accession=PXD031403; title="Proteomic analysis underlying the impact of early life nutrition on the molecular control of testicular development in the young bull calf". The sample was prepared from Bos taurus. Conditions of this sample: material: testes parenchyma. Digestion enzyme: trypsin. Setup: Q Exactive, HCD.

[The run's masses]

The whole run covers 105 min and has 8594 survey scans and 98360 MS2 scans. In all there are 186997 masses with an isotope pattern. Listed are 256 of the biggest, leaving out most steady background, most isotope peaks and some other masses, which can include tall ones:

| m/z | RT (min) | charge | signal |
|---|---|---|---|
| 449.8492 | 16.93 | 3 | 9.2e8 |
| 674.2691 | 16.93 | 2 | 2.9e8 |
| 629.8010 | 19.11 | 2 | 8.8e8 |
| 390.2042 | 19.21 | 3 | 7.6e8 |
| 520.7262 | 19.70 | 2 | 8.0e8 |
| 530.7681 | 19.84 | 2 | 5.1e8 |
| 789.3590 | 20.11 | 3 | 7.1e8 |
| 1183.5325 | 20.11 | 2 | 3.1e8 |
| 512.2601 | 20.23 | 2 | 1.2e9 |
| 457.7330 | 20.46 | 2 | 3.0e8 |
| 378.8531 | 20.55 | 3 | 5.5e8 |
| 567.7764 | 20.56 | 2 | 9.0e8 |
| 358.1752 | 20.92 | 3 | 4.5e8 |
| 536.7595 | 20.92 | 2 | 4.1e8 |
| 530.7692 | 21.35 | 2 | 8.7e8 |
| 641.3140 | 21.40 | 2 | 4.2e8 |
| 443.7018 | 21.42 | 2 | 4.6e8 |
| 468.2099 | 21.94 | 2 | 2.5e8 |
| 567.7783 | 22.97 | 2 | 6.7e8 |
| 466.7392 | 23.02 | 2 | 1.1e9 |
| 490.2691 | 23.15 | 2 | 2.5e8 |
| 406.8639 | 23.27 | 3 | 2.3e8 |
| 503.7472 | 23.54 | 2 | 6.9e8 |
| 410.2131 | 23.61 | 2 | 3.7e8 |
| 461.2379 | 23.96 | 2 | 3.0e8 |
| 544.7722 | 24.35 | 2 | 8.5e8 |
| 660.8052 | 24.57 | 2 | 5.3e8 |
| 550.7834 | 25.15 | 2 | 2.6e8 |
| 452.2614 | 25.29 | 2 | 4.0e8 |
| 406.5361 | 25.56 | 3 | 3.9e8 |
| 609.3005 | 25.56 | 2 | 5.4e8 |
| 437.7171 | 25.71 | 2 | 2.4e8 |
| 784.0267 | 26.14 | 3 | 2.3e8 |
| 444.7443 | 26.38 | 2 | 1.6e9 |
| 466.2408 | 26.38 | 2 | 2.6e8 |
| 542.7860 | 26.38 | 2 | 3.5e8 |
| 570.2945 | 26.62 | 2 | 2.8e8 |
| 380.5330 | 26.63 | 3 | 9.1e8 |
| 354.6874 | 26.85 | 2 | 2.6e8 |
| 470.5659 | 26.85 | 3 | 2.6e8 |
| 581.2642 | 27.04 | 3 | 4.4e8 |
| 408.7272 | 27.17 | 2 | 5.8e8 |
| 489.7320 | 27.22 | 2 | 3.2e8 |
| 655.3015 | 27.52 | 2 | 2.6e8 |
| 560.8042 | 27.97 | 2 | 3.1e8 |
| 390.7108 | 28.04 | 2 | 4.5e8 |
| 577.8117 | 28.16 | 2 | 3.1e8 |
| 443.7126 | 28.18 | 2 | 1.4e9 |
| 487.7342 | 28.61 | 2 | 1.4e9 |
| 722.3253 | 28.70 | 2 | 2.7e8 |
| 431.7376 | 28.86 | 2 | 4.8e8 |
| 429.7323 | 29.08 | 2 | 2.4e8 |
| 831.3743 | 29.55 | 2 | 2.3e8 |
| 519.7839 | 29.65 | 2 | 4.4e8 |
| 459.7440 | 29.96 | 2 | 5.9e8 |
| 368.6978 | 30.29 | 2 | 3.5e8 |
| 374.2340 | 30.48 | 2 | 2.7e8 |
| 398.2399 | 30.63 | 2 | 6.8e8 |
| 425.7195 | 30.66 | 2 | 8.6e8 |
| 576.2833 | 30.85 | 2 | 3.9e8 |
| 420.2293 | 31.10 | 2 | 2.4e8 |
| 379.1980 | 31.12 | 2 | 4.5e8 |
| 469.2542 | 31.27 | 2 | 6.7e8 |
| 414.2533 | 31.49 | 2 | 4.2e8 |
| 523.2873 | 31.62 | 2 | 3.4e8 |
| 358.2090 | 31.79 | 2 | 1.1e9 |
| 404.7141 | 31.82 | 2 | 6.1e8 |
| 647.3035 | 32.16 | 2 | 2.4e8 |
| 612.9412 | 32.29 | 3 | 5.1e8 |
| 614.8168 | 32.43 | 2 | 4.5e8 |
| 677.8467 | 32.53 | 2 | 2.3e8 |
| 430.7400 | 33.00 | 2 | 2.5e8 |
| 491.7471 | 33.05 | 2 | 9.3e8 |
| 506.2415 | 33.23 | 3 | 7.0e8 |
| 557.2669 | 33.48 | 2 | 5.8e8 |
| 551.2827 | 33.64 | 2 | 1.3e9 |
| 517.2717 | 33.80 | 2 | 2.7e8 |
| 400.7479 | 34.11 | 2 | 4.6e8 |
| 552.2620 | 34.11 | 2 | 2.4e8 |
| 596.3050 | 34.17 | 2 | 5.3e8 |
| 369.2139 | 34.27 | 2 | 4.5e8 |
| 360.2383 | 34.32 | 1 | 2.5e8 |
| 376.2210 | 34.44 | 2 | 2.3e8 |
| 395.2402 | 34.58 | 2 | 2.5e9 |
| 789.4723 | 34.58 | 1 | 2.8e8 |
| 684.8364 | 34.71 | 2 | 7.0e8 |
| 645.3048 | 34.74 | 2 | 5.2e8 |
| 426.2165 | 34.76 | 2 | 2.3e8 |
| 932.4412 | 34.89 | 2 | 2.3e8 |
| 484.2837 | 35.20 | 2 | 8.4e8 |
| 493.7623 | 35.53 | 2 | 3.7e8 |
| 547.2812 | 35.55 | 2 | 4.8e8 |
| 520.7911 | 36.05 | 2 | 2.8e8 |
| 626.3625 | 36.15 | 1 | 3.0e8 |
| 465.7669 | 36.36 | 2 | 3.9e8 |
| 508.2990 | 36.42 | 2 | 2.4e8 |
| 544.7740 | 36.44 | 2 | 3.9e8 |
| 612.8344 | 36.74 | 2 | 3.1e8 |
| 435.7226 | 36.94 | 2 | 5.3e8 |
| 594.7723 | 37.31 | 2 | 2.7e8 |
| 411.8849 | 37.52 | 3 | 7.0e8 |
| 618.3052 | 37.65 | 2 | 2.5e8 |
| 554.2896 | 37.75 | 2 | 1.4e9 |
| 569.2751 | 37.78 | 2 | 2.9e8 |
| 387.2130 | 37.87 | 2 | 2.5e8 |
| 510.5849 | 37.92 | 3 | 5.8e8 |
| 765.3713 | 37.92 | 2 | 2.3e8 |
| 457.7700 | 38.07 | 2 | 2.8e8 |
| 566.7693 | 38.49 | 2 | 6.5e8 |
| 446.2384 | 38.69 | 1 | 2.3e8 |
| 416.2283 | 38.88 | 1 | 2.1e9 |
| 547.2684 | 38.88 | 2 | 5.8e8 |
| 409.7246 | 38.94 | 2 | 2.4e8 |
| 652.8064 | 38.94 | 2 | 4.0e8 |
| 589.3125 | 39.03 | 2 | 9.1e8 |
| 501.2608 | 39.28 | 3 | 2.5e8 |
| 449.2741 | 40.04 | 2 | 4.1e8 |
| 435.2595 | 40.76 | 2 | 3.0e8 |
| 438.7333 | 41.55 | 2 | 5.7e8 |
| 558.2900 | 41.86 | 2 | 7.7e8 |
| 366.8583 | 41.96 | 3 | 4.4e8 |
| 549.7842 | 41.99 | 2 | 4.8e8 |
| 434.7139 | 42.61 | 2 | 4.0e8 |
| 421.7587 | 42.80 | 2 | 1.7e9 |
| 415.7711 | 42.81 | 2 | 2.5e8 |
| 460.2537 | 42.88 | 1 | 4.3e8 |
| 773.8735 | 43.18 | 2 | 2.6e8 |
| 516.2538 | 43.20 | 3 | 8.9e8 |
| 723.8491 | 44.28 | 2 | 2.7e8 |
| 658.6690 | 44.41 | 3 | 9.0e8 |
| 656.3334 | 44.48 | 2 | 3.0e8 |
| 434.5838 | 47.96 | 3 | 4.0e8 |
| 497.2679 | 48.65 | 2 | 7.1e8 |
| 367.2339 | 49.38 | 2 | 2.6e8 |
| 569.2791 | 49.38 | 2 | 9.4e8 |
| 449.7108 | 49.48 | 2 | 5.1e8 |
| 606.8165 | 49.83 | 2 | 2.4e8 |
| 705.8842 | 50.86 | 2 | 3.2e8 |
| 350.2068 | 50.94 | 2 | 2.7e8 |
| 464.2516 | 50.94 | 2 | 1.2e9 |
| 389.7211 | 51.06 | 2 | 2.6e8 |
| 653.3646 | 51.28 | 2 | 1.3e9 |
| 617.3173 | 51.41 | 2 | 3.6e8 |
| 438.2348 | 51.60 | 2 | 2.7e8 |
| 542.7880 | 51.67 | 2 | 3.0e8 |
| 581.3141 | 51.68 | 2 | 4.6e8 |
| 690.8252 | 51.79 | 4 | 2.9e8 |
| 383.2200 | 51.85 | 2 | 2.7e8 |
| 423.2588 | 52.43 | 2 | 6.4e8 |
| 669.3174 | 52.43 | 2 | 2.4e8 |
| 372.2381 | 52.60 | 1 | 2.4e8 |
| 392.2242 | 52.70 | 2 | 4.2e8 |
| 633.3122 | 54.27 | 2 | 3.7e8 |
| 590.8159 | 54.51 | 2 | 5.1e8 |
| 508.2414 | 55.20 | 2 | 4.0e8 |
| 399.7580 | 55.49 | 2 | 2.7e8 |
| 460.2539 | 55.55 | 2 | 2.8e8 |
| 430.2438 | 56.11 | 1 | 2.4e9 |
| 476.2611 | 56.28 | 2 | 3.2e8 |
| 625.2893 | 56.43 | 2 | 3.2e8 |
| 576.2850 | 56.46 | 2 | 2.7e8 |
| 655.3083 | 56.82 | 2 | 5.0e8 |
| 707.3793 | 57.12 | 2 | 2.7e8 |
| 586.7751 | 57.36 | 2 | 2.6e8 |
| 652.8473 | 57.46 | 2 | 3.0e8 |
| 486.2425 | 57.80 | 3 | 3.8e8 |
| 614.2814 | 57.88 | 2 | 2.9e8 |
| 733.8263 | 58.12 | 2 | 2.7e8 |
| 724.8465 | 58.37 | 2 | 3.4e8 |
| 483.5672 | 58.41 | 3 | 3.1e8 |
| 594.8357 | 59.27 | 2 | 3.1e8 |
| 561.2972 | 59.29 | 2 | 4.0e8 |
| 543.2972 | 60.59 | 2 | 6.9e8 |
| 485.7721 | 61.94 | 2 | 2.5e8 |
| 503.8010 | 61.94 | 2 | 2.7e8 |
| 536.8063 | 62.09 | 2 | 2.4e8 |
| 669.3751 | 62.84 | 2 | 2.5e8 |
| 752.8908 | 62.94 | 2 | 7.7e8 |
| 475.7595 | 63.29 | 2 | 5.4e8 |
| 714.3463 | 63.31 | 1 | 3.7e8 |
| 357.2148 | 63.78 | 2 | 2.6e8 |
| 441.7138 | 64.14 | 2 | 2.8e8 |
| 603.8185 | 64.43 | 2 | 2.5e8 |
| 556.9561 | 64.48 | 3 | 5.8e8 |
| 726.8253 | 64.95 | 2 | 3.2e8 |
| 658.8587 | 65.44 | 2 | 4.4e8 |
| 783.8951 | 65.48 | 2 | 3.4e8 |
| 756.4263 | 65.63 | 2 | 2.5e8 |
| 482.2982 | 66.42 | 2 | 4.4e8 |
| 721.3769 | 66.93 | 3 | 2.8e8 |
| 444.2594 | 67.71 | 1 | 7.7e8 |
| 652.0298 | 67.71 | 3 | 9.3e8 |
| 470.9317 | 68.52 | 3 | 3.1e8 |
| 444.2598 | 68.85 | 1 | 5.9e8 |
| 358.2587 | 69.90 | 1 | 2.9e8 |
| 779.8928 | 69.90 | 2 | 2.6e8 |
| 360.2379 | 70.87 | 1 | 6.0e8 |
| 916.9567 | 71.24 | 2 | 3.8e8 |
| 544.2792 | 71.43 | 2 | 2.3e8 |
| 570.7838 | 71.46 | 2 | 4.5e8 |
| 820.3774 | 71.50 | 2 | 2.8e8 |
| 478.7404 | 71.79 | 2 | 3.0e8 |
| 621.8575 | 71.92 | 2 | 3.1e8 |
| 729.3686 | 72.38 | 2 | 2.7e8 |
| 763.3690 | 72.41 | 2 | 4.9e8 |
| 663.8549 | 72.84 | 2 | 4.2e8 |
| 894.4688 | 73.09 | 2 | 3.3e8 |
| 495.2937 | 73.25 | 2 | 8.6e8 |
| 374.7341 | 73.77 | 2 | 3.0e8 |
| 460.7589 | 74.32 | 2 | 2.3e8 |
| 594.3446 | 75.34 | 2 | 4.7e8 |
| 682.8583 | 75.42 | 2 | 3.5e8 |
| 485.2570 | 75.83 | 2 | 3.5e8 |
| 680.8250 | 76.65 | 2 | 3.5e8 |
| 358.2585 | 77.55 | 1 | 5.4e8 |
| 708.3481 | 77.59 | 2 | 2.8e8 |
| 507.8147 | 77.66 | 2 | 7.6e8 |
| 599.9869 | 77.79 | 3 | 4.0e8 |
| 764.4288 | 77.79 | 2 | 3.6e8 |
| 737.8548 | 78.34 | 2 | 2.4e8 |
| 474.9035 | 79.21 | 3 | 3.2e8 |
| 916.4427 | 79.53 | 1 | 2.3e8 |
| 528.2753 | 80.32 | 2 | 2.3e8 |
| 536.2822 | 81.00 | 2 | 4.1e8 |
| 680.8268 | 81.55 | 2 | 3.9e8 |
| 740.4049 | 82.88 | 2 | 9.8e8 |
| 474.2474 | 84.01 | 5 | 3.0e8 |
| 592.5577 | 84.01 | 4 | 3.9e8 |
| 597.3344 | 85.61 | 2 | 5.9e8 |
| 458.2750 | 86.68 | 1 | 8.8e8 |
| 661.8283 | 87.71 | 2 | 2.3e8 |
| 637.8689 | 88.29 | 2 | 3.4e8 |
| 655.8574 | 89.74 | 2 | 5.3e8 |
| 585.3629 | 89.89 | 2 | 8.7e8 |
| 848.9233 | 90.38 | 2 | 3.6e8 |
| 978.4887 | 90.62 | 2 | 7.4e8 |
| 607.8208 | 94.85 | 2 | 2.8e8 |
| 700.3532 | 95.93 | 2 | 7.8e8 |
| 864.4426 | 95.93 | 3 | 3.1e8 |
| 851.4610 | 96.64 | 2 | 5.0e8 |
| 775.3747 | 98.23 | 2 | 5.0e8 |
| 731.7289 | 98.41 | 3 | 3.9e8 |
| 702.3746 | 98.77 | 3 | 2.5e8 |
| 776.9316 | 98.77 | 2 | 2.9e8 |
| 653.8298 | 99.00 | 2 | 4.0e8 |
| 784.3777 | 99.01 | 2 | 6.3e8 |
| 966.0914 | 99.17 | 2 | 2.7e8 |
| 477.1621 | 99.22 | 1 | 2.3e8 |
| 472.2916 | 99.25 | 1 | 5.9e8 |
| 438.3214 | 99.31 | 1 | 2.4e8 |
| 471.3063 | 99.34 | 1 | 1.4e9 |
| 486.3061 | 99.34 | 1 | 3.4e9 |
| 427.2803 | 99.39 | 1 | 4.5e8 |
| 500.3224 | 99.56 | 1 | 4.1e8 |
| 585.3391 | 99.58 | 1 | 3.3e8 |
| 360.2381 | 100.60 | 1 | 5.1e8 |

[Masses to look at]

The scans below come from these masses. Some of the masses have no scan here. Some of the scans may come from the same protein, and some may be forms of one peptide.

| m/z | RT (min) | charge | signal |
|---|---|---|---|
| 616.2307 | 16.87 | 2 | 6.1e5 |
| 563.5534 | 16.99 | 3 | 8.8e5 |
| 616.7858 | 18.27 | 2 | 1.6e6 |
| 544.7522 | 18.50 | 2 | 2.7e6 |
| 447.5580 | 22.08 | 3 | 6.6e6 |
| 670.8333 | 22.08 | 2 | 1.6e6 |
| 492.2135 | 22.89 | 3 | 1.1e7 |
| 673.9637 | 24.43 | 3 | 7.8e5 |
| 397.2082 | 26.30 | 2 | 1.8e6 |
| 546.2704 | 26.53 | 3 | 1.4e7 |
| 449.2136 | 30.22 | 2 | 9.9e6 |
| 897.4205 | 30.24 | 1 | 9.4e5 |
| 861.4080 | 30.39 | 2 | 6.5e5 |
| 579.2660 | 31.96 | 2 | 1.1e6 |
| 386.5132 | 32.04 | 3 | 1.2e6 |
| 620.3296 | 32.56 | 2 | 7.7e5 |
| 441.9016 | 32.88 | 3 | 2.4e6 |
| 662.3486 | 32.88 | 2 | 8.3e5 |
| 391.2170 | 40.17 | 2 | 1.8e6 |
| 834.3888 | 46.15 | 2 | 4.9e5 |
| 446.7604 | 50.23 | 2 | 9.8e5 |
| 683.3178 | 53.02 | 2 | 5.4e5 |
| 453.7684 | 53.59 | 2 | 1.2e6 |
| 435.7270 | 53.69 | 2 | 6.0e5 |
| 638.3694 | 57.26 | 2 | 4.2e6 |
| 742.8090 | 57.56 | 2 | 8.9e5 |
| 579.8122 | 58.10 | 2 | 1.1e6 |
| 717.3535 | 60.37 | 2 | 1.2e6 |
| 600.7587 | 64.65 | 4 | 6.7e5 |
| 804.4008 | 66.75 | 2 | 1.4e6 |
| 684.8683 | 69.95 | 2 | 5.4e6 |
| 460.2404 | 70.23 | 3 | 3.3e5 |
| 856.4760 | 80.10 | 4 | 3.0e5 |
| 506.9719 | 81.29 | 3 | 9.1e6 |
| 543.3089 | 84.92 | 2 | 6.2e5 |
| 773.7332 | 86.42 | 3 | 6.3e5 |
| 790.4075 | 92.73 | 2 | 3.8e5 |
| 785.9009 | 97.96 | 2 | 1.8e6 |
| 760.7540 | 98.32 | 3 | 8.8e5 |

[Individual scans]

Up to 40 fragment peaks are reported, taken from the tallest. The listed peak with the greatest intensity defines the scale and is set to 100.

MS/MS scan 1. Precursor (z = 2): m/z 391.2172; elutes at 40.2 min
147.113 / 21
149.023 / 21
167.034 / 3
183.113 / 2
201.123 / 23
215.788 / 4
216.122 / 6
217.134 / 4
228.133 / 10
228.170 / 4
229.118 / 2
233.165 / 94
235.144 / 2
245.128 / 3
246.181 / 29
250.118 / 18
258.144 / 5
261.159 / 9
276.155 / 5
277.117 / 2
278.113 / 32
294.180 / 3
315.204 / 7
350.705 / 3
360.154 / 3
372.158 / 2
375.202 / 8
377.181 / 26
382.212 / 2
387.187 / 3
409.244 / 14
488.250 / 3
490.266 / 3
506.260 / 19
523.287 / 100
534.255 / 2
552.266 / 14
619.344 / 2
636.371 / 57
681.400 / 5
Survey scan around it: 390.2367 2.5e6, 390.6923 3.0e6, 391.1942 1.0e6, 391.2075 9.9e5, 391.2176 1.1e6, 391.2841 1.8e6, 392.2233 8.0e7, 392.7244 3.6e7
Best candidate: LMSGVFK (0.90)
Assignments:
147.113 y1
217.134 a2
245.128 b2
294.180 y2
488.250 b5
382.212 p-18(2+)

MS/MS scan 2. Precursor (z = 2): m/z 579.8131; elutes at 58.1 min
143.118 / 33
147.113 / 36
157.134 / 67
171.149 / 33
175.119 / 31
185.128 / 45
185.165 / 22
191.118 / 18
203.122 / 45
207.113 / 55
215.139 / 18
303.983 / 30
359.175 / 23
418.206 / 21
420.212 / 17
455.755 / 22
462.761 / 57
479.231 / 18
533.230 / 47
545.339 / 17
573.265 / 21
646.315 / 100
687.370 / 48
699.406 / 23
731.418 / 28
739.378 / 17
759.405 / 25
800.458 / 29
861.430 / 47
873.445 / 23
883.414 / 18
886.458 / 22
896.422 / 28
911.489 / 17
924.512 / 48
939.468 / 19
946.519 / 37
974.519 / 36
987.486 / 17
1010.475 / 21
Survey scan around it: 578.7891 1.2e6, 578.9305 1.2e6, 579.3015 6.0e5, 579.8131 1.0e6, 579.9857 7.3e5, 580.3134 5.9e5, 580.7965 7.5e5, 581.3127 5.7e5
Best candidate: MVQLGPISDAK (0.90)
Assignments:
687.370 y7
203.122 a2
147.113 y1
800.458 y8
359.175 b3
455.755 y9-18(2+)
420.212 y4
911.489 y9-17

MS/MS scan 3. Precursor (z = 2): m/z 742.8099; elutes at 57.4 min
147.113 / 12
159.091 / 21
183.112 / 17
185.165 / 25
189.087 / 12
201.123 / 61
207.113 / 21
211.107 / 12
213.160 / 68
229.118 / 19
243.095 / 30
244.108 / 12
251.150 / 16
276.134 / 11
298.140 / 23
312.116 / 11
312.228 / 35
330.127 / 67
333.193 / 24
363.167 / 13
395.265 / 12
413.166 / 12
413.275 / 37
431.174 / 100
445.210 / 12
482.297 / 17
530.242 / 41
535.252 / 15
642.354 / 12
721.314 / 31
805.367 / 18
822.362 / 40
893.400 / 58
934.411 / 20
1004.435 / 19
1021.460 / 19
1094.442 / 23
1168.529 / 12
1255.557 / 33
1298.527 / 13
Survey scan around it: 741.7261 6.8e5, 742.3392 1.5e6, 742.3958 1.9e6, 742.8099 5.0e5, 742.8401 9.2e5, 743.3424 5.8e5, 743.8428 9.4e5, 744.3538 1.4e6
Best candidate: WGFC[Carbamidomethyl]ETEEEAAR (0.90)
Assignments:
1094.442 y9
159.091 imm W
934.411 y8
805.367 y7
1298.527 y11
244.108 b2
Likely co-fragmented peptide: EVSFQATGESDWK [z=2] - y1 147.113, b2 229.118, y2 333.193, y4 535.252, y6 721.314, y7 822.362, y8 893.400, y9 1021.460, y10 1168.529, y11 1255.557

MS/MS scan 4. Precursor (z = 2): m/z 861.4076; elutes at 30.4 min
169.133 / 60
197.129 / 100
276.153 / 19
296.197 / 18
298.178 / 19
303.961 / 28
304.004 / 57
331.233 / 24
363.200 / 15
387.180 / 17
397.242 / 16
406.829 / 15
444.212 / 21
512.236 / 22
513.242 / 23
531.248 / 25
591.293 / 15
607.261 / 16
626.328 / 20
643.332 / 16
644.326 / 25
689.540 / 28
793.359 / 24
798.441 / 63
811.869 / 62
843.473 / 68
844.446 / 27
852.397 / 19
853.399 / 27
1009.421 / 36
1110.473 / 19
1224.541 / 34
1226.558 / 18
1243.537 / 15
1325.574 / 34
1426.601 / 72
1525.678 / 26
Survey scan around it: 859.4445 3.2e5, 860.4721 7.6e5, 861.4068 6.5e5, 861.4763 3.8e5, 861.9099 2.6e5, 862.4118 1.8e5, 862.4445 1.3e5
Best candidate: VPVTTNTTDSVSDEEK (0.99)
Assignments:
197.129 b2
1426.601 y13
811.869 y15(2+)
169.133 a2
1009.421 y9
1224.541 y11
1325.574 y12
1525.678 y14
793.359 y7
852.397 p-18(2+)
276.153 y2
1110.473 y10
296.197 b3
397.242 b4
607.261 y5

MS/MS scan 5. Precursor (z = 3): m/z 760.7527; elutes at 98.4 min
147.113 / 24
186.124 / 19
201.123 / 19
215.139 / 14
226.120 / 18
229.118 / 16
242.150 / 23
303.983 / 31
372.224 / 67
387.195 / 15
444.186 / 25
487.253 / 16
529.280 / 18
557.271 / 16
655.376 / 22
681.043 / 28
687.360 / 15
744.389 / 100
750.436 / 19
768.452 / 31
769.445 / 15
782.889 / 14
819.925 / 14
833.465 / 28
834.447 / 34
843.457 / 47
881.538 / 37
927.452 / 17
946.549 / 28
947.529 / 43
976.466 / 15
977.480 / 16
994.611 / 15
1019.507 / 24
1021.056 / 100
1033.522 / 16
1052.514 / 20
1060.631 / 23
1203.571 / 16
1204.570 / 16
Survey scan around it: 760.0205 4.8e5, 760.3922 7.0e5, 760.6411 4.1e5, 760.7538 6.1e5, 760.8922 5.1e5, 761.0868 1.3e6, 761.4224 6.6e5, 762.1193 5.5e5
Best candidate: IPTLETILISNNQVGSLDPQK (0.98)
Assignments:
744.389 y7
372.224 y3
843.457 y8
881.538 b8
768.452 b7
444.186 internal SNNQ
147.113 y1
750.436 b7-18
487.253 y4
994.611 b9
687.360 y6

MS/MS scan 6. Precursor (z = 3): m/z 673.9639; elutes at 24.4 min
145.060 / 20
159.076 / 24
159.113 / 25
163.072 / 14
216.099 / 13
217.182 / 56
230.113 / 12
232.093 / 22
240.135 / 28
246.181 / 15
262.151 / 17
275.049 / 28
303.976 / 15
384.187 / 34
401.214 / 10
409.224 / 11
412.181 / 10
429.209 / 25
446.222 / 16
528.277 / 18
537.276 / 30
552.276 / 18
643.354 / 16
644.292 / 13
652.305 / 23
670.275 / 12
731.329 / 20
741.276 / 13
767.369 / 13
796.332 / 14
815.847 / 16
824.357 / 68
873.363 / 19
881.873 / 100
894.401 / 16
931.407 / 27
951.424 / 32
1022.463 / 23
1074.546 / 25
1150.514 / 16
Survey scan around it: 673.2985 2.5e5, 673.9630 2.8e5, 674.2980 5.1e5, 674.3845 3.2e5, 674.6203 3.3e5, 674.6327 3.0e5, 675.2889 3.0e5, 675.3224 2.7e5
Best candidate: ASVDGESSHQAGGGQDGAFSR (0.99)
Assignments:
881.873 y18(2+)
824.357 y17(2+)
951.424 y10
537.276 y5
240.135 b3-18
931.407 y19(2+)
159.076 b2
652.305 y6
1022.463 y11
731.329 y15(2+)
873.363 y18-17(2+)
262.151 y2
1150.514 y12
815.847 y17-17(2+)
894.401 y9
644.292 y13(2+)
409.224 y3
412.181 b5-18

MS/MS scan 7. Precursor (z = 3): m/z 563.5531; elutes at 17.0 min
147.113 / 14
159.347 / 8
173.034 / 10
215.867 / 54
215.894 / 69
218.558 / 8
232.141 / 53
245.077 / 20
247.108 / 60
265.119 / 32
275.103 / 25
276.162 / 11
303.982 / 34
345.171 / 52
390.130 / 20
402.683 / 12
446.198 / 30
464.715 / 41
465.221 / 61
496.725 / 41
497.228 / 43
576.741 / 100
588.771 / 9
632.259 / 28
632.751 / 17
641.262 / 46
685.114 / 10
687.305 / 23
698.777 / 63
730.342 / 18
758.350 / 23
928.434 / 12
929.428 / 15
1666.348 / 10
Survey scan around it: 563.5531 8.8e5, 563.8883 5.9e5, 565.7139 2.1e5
Best candidate: EYDEC[Carbamidomethyl]TSDGREDGR (0.99)
Assignments:
576.741 y10(2+)
698.777 y12(2+)
232.141 y2
345.171 y6(2+)
641.262 y11(2+)
497.228 y9(2+) 13C
496.725 y9(2+)
265.119 a2
446.198 y8(2+)
632.259 y11-18(2+)
275.103 b2-18
245.077 internal DE
390.130 b3-18
632.751 y11-17(2+)
402.683 y7(2+)

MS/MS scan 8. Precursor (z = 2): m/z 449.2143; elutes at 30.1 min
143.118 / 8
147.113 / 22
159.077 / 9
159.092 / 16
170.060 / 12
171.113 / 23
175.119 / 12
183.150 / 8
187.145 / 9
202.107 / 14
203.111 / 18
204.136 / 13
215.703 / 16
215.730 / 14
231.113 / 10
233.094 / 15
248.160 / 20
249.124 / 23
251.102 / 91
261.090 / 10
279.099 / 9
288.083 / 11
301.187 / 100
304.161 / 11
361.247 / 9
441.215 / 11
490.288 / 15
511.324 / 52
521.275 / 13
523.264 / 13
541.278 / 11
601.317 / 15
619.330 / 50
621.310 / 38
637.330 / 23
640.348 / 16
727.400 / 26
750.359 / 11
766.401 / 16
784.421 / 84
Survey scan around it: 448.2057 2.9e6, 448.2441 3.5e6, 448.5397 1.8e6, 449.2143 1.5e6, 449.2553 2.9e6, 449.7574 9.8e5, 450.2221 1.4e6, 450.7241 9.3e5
Best candidate: DYEELTK (0.99)
Assignments:
251.102 a2
619.330 y5
147.113 y1
248.160 y2
490.288 y4
601.317 y5-18
261.090 b2-18
361.247 y3
279.099 b2
Likely co-fragmented peptide: IGSEPLPGK [z=2] - b2 171.113, y2 204.136, y3 301.187, y5 511.324, y7 727.400, y8 784.421

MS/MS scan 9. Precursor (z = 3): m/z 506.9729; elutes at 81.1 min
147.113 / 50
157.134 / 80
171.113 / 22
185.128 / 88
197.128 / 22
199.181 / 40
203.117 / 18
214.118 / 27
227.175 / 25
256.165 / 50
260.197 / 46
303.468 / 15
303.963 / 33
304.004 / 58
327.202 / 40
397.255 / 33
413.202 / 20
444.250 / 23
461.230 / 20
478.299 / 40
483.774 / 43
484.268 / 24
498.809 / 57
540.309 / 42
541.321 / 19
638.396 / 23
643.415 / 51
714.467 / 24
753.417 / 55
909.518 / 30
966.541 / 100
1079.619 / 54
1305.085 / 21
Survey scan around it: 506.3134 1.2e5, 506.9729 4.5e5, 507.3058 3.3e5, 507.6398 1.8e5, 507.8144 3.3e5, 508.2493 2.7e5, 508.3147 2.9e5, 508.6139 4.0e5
Best candidate: none found

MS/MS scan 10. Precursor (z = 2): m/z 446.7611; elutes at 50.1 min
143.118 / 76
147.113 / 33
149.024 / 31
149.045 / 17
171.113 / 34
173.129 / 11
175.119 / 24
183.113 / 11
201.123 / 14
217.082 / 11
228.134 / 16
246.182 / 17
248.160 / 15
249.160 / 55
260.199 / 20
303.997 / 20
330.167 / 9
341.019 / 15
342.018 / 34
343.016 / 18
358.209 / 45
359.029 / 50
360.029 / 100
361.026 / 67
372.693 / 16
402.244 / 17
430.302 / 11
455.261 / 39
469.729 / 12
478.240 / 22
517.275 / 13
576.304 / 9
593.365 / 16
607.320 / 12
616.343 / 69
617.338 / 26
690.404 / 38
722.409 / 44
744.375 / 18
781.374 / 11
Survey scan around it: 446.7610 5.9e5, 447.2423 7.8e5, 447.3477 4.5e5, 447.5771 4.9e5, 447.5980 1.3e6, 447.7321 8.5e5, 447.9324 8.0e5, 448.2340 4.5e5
Best candidate: AVEYGLIK (0.99)
Assignments:
143.118 a2
722.409 y6
171.113 b2
147.113 y1
260.199 y2
593.365 y5
430.302 y4

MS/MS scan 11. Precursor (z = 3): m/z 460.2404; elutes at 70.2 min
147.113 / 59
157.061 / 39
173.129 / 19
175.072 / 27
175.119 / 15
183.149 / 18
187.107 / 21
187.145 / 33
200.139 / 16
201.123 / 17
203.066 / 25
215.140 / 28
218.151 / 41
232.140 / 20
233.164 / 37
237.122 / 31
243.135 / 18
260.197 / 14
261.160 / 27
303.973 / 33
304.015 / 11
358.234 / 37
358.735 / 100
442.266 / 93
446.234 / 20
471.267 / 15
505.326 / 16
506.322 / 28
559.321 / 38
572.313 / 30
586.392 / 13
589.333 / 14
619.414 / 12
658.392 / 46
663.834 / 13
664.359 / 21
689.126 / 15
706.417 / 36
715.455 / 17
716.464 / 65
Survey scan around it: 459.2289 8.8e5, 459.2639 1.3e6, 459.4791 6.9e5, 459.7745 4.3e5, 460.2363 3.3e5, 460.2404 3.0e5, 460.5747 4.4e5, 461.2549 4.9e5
Best candidate: unidentified

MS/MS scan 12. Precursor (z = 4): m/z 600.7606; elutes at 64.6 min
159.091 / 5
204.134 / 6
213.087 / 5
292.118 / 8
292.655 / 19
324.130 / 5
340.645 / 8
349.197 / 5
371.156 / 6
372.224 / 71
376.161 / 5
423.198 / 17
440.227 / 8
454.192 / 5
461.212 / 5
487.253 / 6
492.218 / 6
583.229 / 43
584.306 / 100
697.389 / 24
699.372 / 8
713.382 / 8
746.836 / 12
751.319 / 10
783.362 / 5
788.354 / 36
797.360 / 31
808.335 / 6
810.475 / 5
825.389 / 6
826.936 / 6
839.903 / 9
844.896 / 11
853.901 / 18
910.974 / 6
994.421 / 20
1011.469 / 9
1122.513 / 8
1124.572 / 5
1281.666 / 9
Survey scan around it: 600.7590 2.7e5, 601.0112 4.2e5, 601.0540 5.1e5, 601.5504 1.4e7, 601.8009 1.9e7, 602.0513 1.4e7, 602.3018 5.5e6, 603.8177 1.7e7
Best candidate: no reliable match

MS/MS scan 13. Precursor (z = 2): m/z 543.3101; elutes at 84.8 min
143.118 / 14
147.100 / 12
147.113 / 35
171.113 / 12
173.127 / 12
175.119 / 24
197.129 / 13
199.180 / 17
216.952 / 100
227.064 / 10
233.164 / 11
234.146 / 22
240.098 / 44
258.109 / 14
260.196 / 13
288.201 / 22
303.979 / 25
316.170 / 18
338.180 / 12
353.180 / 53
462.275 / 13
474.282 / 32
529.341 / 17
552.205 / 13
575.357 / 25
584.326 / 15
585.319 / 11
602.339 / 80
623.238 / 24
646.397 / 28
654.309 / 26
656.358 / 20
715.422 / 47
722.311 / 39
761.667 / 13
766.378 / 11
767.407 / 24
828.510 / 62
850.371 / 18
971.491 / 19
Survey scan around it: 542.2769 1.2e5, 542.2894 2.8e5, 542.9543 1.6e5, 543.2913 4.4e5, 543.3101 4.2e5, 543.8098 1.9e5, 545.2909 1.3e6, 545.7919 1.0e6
Best candidate: EQLIQWLR (0.99)
Assignments:
602.339 y4
828.510 y6
353.180 b3-18
715.422 y5
240.098 b2-18
474.282 y3
175.119 y1
288.201 y2
584.326 y4-18
258.109 b2
585.319 y4-17

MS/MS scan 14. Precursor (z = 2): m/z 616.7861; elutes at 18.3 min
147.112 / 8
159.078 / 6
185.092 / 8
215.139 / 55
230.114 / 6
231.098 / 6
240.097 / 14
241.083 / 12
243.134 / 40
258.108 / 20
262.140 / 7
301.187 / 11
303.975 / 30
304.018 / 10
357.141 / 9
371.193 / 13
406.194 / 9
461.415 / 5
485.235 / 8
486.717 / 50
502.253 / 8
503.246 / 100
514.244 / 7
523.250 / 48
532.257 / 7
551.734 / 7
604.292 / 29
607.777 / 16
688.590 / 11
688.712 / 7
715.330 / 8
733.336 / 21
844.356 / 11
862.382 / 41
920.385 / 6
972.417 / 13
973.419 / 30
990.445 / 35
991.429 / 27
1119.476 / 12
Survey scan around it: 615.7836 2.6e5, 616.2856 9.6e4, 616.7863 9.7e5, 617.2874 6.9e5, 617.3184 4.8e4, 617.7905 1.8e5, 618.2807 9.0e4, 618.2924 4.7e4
Best candidate: LEQEETPGSDK (0.99)
Assignments:
503.246 y5
215.139 a2
486.717 y9-18(2+)
862.382 y8
243.134 b2
990.445 y9
973.419 y9-17
604.292 y6
733.336 y7
258.108 internal EQ
607.777 p-18(2+)
240.097 internal EQ-18
371.193 b3
1119.476 y10
357.141 internal PGSD
406.194 y4
147.112 y1
485.235 y5-18
715.330 y7-18
262.140 y2
551.734 y10-17(2+)
230.114 internal EQ-28
231.098 internal ET

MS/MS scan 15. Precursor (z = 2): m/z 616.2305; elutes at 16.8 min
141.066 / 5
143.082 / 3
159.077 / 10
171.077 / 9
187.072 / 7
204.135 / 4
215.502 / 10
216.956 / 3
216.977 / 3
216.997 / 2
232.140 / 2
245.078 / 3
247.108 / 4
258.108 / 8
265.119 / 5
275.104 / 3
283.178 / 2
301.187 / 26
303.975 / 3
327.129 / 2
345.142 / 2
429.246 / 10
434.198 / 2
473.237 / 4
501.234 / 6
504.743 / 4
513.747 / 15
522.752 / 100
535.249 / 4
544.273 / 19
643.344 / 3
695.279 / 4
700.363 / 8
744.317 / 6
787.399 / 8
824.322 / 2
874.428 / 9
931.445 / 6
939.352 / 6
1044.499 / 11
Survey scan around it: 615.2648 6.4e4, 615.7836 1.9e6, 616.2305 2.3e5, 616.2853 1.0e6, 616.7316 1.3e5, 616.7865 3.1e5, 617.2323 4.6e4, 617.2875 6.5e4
Best candidate: EYDEC[Carbamidomethyl]TSDGR (0.90)
Assignments:
939.352 y8
265.119 a2
695.279 y6
535.249 y5
275.104 b2-18
232.140 y2
824.322 y7
434.198 y4

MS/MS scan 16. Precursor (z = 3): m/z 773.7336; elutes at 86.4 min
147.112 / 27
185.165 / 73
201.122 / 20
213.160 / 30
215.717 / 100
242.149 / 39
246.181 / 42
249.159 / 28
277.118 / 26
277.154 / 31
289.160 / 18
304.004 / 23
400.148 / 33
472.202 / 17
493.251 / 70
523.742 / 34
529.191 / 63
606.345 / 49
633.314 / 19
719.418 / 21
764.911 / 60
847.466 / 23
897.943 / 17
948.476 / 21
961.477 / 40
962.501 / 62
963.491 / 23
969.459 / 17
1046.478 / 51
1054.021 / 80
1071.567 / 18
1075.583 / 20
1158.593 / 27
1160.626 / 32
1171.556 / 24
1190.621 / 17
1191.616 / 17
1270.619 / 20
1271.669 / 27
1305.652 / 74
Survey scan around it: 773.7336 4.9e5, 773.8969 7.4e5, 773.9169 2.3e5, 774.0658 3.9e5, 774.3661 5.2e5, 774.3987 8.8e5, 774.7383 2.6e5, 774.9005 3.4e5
Best candidate: LVGQGATAVLLDLPNSDGETQAK plus a sodium ion in place of a proton (+21.982 Da), site not determined (0.40)
Assignments:
1054.021 y21(2+)
185.165 a2
1046.478 y10
961.477 y19(2+)
523.742 y10(2+)
1160.626 b12
213.160 b2
147.112 y1
201.122 y2-17
633.314 y6

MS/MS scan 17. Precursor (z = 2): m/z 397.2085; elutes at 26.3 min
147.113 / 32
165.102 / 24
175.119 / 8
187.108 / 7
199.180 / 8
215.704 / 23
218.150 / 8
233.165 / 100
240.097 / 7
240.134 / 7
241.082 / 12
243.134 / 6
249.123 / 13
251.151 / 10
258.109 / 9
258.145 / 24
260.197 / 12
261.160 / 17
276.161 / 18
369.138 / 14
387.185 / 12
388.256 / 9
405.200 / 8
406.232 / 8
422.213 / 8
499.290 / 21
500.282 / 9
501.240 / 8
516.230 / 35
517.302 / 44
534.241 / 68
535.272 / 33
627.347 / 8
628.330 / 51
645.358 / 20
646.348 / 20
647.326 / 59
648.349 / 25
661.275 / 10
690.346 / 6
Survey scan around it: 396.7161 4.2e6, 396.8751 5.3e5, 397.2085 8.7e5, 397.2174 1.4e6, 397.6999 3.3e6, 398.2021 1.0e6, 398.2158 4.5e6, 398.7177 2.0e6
Best candidate: FEELAGK (0.95)
Assignments:
628.330 y6-18
517.302 y5
147.113 y1
258.145 y3-17
499.290 y5-18
646.348 y6
249.123 a2
388.256 y4
501.240 b4-18
187.108 y2-17

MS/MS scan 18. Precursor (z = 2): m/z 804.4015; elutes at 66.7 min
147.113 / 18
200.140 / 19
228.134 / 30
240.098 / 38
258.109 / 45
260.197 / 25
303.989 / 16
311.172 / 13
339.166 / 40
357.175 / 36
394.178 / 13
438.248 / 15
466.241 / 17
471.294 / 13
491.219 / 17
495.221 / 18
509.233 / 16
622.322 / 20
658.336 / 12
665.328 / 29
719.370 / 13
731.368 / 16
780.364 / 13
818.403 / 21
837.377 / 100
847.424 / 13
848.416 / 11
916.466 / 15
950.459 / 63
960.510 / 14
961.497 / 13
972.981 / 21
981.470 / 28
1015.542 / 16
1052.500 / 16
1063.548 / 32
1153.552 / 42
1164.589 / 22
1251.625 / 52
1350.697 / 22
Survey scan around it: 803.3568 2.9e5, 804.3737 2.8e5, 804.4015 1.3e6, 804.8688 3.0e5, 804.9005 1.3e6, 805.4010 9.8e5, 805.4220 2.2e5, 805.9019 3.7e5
Best candidate: EQVSTLIGDGLTSC[Carbamidomethyl]K (0.99)
Assignments:
837.377 y8
950.459 y9
1251.625 y12
258.109 b2
339.166 b3-18
240.098 b2-18
357.175 b3
1063.548 y10
228.134 internal QV
665.328 y6
1164.589 y11
1350.697 y13
200.140 internal QV-28
495.221 y4
147.113 y1
731.368 y14-17(2+)
394.178 y3
780.364 y7
658.336 b6

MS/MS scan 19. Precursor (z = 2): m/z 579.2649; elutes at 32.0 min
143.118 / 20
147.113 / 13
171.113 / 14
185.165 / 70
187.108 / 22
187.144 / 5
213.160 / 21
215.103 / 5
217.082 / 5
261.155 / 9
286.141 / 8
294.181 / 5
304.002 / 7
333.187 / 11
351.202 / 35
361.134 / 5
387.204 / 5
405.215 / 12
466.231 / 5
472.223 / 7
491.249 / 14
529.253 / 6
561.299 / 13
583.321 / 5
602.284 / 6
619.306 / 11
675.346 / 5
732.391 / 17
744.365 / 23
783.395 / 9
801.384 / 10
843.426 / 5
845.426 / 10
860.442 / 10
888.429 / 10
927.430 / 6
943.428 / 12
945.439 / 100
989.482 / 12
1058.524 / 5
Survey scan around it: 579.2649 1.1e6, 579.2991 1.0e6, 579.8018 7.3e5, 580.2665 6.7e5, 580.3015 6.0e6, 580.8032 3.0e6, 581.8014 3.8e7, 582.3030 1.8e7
Best candidate: DVC[Carbamidomethyl]AELDAHK (0.90)
Assignments:
187.108 a2
147.113 y1
943.428 y8
783.395 y7
472.223 y8(2+)
215.103 b2
583.321 y5

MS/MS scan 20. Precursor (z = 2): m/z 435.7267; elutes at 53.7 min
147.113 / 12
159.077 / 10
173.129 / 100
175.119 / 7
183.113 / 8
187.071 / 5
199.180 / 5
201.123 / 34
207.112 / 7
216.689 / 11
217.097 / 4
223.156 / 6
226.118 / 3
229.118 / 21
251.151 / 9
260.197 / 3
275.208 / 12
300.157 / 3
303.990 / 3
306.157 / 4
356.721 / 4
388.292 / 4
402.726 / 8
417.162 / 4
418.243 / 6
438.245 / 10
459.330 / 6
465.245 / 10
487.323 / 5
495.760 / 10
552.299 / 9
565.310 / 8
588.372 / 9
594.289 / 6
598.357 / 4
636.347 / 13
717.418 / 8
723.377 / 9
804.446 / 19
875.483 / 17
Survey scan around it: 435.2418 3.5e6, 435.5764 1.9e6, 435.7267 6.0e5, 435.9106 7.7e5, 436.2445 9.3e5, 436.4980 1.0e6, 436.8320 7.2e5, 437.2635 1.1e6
Best candidate: FSAFSVGR (0.90)
Assignments:
636.347 y6
723.377 y7
565.310 y5
175.119 y1
207.112 a2
418.243 y4
217.097 b2-18
Likely co-fragmented peptide: SLLDASEEAIKK [z=3] - y1 147.113, b2 201.123, y2 275.208, y3 388.292, y4 459.330, y5 588.372, y6 717.418, y7 804.446, y8 875.483

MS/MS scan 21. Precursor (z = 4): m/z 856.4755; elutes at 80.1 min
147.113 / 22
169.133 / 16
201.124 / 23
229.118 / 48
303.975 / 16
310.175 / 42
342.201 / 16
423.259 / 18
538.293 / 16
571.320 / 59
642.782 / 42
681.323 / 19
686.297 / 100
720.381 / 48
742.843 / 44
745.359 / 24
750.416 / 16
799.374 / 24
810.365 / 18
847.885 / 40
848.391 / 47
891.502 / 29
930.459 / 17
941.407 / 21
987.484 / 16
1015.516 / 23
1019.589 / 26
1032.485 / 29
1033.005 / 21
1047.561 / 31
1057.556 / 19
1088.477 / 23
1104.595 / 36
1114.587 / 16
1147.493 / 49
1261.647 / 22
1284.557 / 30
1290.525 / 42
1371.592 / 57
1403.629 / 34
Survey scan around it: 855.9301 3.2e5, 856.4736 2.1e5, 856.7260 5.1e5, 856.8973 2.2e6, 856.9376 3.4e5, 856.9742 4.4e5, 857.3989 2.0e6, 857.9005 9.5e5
Best candidate: VLGKPEPAVQPVPESLPGQPEILPEAPANAHLK (0.60)
Assignments:
1104.595 y21(2+)
1047.561 y10
1019.589 b10
147.113 y1
750.416 y7
Likely co-fragmented peptide: DLISHDEMFSDIYK [z=2] - b2 229.118, y2 310.175, b3 342.201, y3 423.259, b6 681.323, b7 810.365, b8 941.407, b9 1088.477, y9 1147.493, y10 1284.557, b11 1290.525, y11 1371.592

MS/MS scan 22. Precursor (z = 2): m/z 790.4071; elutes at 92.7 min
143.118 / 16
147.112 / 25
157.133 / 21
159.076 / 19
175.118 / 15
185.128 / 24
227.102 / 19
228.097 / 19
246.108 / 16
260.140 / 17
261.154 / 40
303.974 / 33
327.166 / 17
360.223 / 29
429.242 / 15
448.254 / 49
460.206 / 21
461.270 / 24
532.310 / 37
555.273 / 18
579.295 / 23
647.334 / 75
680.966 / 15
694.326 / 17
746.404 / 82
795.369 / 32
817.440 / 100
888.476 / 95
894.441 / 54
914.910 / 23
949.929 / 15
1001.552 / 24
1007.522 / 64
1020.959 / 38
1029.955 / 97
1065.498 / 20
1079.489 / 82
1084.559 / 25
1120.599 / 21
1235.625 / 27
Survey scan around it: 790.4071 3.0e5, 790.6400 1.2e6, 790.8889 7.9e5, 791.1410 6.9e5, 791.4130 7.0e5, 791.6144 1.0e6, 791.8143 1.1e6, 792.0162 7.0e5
Best candidate: TGSVDIIVTDMPFGK (0.99)
Assignments:
1007.522 y9
894.441 y8
448.254 y4
795.369 y7
1235.625 y11
147.112 y1
579.295 y5
1120.599 y10
460.206 b5
159.076 b2
228.097 b3-18
555.273 b6-18
327.166 b4-18
694.326 y6
246.108 b3

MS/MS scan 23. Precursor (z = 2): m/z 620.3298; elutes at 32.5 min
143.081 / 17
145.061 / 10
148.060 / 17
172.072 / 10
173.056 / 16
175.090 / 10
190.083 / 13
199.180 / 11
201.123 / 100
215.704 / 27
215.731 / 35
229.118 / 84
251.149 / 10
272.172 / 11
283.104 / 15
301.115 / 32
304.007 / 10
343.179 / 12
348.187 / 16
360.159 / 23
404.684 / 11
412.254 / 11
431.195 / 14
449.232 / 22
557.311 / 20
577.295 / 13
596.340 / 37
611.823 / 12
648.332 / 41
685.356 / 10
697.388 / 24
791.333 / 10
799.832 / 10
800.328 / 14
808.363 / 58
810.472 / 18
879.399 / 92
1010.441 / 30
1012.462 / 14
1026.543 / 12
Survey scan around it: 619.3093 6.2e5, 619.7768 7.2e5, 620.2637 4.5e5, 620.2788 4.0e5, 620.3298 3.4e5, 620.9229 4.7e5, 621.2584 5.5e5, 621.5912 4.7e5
Best candidate: AAASELTPSPAPK (0.90)
Assignments:
596.340 y6
697.388 y7
810.472 y8
143.081 b2
1026.543 y10
611.823 p-17(2+)
412.254 y4

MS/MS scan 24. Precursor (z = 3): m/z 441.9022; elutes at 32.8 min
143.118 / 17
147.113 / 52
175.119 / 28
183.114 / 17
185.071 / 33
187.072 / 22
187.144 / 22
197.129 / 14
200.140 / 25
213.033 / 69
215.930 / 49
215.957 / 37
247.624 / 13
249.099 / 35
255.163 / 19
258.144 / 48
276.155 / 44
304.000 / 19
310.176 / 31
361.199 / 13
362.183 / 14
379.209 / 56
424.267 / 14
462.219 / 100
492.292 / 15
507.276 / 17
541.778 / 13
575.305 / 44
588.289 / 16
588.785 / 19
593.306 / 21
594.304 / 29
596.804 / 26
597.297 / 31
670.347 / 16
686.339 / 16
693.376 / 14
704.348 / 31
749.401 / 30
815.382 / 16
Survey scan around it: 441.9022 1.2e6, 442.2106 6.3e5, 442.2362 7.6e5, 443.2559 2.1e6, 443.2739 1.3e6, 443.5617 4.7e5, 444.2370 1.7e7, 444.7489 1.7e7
Best candidate: LQHIQELGEEK (0.99)
Assignments:
462.219 y4
379.209 b3
147.113 y1
258.144 y2-18
575.305 y5
276.155 y2
597.297 y10-17(2+)
704.348 y6
749.401 b6
596.804 y10-18(2+)
187.072 internal GE
815.382 y7-17
686.339 y6-18
492.292 b4
362.183 b3-17
541.778 y9(2+)
361.199 b3-18

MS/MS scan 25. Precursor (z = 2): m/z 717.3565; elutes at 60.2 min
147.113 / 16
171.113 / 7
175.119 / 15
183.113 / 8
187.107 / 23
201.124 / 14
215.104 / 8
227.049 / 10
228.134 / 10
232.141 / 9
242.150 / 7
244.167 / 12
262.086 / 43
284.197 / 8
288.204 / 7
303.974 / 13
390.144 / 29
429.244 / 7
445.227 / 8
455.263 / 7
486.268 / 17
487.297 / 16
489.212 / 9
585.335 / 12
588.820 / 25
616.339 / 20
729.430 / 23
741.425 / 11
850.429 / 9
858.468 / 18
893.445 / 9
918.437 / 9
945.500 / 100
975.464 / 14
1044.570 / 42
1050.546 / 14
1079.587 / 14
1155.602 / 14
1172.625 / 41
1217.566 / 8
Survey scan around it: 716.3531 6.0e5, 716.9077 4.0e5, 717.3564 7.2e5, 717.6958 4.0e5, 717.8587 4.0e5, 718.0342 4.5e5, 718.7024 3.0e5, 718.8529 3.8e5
Best candidate: TC[Carbamidomethyl]QVSELEAQLR (0.99)
Assignments:
945.500 y8
262.086 b2
1044.570 y9
1172.625 y10
390.144 b3
729.430 y6
187.107 internal VS
616.339 y5
858.468 y7
487.297 y4
175.119 y1
1155.602 y10-17
228.134 internal QV
489.212 b4
288.204 y2
242.150 internal QL

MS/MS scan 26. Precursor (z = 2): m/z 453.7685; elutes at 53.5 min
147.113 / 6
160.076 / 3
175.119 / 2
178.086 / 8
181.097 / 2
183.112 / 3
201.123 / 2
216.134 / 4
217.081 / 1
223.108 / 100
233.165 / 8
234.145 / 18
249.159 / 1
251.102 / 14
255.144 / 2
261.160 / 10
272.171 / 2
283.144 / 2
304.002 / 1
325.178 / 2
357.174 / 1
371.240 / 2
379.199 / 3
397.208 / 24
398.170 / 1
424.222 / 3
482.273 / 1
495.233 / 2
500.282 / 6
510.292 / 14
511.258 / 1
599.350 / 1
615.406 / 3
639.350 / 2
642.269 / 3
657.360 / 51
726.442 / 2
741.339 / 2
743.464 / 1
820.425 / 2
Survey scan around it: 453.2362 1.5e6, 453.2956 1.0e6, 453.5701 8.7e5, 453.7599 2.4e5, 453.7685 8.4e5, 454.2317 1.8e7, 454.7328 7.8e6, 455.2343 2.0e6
Best candidate: YQELLIK (0.90)
Assignments:
147.113 y1
615.406 y5
726.442 y6-17
743.464 y6

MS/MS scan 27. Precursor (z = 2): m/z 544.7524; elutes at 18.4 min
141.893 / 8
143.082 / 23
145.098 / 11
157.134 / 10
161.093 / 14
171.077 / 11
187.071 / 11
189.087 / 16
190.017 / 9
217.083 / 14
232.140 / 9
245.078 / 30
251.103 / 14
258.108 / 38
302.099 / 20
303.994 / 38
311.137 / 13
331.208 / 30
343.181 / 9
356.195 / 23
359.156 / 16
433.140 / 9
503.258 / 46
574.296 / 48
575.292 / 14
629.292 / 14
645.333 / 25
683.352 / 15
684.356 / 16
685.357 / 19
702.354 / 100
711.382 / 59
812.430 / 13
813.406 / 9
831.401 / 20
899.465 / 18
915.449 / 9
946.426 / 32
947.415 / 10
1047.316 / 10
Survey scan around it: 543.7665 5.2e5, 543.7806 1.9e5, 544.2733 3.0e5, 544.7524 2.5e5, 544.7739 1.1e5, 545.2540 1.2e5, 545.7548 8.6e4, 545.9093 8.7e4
Best candidate: AADEGAAGDVGR (0.99)
Assignments:
702.354 y8
574.296 y6
503.258 y5
258.108 b3
946.426 y10
331.208 y3
245.078 internal DE
645.333 y7
143.082 b2
831.401 y9
302.099 internal DEG
217.083 internal DE-28
187.071 internal AD
232.140 y2

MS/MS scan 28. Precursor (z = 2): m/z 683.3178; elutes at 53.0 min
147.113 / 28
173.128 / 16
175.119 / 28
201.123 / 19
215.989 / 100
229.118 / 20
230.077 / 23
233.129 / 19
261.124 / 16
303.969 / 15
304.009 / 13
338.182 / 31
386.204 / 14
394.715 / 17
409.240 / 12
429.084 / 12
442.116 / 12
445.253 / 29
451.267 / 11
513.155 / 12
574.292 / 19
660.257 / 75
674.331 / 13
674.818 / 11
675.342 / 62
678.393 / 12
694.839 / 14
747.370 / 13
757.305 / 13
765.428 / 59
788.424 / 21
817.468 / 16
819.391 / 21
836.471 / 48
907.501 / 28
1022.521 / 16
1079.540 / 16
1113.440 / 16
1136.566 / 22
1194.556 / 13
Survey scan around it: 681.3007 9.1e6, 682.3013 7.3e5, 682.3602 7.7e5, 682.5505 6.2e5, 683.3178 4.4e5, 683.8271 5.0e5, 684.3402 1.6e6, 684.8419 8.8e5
Best candidate: DNGGDAASNLLYR (0.90)
Assignments:
765.428 y6
836.471 y7
338.182 y2
445.253 y8-18(2+)
907.501 y8
175.119 y1
230.077 b2
1136.566 y11
1079.540 y10
1022.521 y9
386.204 internal ASNL
513.155 b6-17
442.116 b5-17
678.393 y5
674.818 p-17(2+)
451.267 y3

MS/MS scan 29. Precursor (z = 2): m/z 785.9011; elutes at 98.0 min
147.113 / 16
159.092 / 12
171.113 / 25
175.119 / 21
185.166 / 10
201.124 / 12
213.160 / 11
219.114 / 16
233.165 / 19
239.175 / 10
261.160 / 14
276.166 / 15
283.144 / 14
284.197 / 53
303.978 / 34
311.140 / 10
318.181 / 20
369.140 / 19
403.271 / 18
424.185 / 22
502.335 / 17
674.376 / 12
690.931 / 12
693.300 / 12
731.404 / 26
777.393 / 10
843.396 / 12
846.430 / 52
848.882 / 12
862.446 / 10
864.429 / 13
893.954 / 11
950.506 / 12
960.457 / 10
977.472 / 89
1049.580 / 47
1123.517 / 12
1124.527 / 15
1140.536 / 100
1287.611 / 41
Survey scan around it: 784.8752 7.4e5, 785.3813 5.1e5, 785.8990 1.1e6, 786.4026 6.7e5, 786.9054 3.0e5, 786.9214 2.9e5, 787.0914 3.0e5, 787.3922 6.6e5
Best candidate: IGLFYMDNDLITR (0.99)
Assignments:
1140.536 y9
977.472 y8
284.197 b3
846.430 y7
1287.611 y10
731.404 y6
171.113 b2
175.119 y1
318.181 internal GLF
233.165 internal LF-28
502.335 y4
276.166 y2
1124.527 y9-17 13C
261.160 internal LF
283.144 internal FY-28
1123.517 y9-17
311.140 internal FY
777.393 p-17(2+)

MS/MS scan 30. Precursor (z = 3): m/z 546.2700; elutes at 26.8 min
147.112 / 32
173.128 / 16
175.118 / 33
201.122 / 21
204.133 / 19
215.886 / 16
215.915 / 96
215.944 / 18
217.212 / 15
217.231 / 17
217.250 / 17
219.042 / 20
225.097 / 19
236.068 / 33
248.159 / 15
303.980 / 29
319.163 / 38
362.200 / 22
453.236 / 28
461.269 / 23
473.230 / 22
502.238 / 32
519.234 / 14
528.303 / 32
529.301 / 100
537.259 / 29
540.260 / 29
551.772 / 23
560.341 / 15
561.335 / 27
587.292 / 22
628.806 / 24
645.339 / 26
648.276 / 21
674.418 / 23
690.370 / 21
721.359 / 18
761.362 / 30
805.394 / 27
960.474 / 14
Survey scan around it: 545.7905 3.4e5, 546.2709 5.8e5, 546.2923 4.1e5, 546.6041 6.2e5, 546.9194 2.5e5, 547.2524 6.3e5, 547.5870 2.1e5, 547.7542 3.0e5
Best candidate: HSLVSSQHLEAEGDK (0.90)
Assignments:
319.163 y3
147.112 y1
761.362 y7
540.260 p-18(3+)
648.276 y6
225.097 b2
721.359 b7-18
519.234 y5

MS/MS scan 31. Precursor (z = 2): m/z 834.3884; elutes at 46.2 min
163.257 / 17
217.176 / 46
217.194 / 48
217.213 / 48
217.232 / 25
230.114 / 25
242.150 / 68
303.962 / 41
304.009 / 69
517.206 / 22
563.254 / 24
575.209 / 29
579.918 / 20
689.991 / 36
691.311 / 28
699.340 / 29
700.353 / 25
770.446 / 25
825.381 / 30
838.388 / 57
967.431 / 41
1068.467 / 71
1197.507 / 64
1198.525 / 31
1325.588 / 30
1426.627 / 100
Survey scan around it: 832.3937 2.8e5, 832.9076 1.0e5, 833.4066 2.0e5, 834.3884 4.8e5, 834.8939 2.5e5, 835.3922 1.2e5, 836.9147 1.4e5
Best candidate: LQTQETEFQEQMR (0.99)
Assignments:
1426.627 y11
1068.467 y8
242.150 b2
1197.507 y9
838.388 y6
967.431 y7
825.381 p-18(2+)
1325.588 y10
691.311 y5
230.114 internal QT
563.254 y4
517.206 internal QEQM

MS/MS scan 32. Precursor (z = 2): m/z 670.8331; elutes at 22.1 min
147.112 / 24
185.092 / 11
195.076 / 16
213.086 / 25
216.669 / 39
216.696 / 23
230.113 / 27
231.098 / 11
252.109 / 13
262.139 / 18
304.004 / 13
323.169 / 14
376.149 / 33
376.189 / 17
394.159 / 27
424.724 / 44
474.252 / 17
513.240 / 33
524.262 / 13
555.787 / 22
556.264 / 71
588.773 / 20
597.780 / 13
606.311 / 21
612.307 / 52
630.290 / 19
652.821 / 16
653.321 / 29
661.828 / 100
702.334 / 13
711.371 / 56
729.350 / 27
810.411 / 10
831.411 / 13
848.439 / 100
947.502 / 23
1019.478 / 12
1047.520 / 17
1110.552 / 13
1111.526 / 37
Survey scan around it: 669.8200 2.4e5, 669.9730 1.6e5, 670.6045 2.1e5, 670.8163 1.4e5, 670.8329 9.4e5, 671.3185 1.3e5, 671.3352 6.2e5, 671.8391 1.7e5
Best candidate: ETYVHVVHNDK (0.99)
Assignments:
661.828 p-18(2+)
848.439 y7
711.371 y6
612.307 y5
424.724 y7(2+)
376.149 b3-18
513.240 y4
729.350 b6
394.159 b3
213.086 b2-18
147.112 y1
947.502 y8
555.787 y9(2+)
606.311 y10(2+)
588.773 b10-18(2+)
630.290 b5
262.139 y2
474.252 y8(2+)
376.189 y3
1110.552 y9
831.411 y7-17
252.109 internal HN
597.780 b10(2+)
231.098 b2
810.411 b7-18

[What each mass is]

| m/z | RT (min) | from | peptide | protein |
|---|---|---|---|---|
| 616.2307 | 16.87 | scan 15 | EYDEC[Carbamidomethyl]TSDGR | SEL1L |
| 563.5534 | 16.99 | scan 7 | EYDEC[Carbamidomethyl]TSDGREDGR | SEL1L |
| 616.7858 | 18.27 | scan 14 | LEQEETPGSDK | GOLGA4 |
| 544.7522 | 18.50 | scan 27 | AADEGAAGDVGR | PNMA6E |
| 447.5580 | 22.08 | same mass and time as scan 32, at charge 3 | ETYVHVVHNDK | C1QTNF6 |
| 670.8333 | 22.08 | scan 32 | ETYVHVVHNDK | C1QTNF6 |
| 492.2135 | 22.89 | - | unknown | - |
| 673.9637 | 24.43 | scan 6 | ASVDGESSHQAGGGQDGAFSR | SH3PXD2B |
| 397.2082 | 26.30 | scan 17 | FEELAGK | THUMPD3 |
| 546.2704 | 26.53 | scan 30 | HSLVSSQHLEAEGDK | GOLGA4 |
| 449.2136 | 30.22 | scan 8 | DYEELTK | SEL1L |
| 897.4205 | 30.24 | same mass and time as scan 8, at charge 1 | DYEELTK | SEL1L |
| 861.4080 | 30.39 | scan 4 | VPVTTNTTDSVSDEEK | BIRC6 |
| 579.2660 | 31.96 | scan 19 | DVC[Carbamidomethyl]AELDAHK | GOLGA4 |
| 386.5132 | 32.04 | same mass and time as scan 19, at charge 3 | DVC[Carbamidomethyl]AELDAHK | GOLGA4 |
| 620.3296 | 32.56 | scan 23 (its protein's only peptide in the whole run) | AAASELTPSPAPK | NSUN5 (rests on one peptide) |
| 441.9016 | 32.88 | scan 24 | LQHIQELGEEK | GOLGA4 |
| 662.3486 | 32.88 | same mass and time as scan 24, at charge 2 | LQHIQELGEEK | GOLGA4 |
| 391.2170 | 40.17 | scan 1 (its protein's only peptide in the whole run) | LMSGVFK | TEX101 (rests on one peptide) |
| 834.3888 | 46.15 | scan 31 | LQTQETEFQEQMR | GOLGA4 |
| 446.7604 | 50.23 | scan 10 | AVEYGLIK | UNC45A |
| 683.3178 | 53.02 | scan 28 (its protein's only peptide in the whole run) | DNGGDAASNLLYR | KLHL36 (rests on one peptide) |
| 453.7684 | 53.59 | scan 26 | YQELLIK | GOLGA4 |
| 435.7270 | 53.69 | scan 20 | FSAFSVGR | C1QTNF6 |
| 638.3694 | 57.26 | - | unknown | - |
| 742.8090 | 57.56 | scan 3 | WGFC[Carbamidomethyl]ETEEEAAR | SEL1L |
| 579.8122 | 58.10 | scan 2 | MVQLGPISDAK | INTS14 |
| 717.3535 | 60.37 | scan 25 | TC[Carbamidomethyl]QVSELEAQLR | GOLGA4 |
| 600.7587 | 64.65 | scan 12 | unknown | - |
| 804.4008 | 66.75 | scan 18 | EQVSTLIGDGLTSC[Carbamidomethyl]K | THUMPD3 |
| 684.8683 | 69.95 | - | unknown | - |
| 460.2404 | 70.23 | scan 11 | unknown | - |
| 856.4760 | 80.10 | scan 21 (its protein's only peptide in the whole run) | VLGKPEPAVQPVPESLPGQPEILPEAPANAHLK (uncertain) | AATF, if the peptide is right (rests on one peptide) |
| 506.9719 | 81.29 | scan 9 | unknown | - |
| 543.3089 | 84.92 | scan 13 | EQLIQWLR | GOLGA4 |
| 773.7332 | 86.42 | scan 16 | LVGQGATAVLLDLPNSDGETQAK and a sodium ion in place of a proton (+21.982 Da), position not fixed by the fragments (only a guess) | HSD17B10, if the peptide is right |
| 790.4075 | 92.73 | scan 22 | TGSVDIIVTDMPFGK | THUMPD3 |
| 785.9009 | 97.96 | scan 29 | IGLFYMDNDLITR | PSMD6 |
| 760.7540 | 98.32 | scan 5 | IPTLETILISNNQVGSLDPQK | LRRC40 |

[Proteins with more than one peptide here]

- Scans 3, 7, 8 and 15: 4 peptides of Protein sel-1 homolog 1 (SEL1L, F1MGJ5). These scans cover residues 103-109, 137-150 and 165-176 of its 794 residues.
- Scans 13, 14, 19, 24, 25, 26, 30 and 31: 8 peptides of Golgin A4 (GOLGA4, A0A3Q1N365). These scans cover residues 187-194, 548-560, 899-908, 1316-1327, 1614-1624, 1822-1828, 1857-1871 and 2141-2151 of its 2359 residues.
- Scans 17, 18 and 22: 3 peptides of tRNA (guanine(6)-N(2))-methyltransferase THUMP3 (THUMPD3, Q2T9W2). These scans cover residues 118-124, 196-210 and 398-412 of its 506 residues.
- Scans 20 and 32: 2 peptides of C1QTNF6 protein (C1QTNF6, A7E2Z1). These scans cover residues 131-138 and 192-202 of its 266 residues.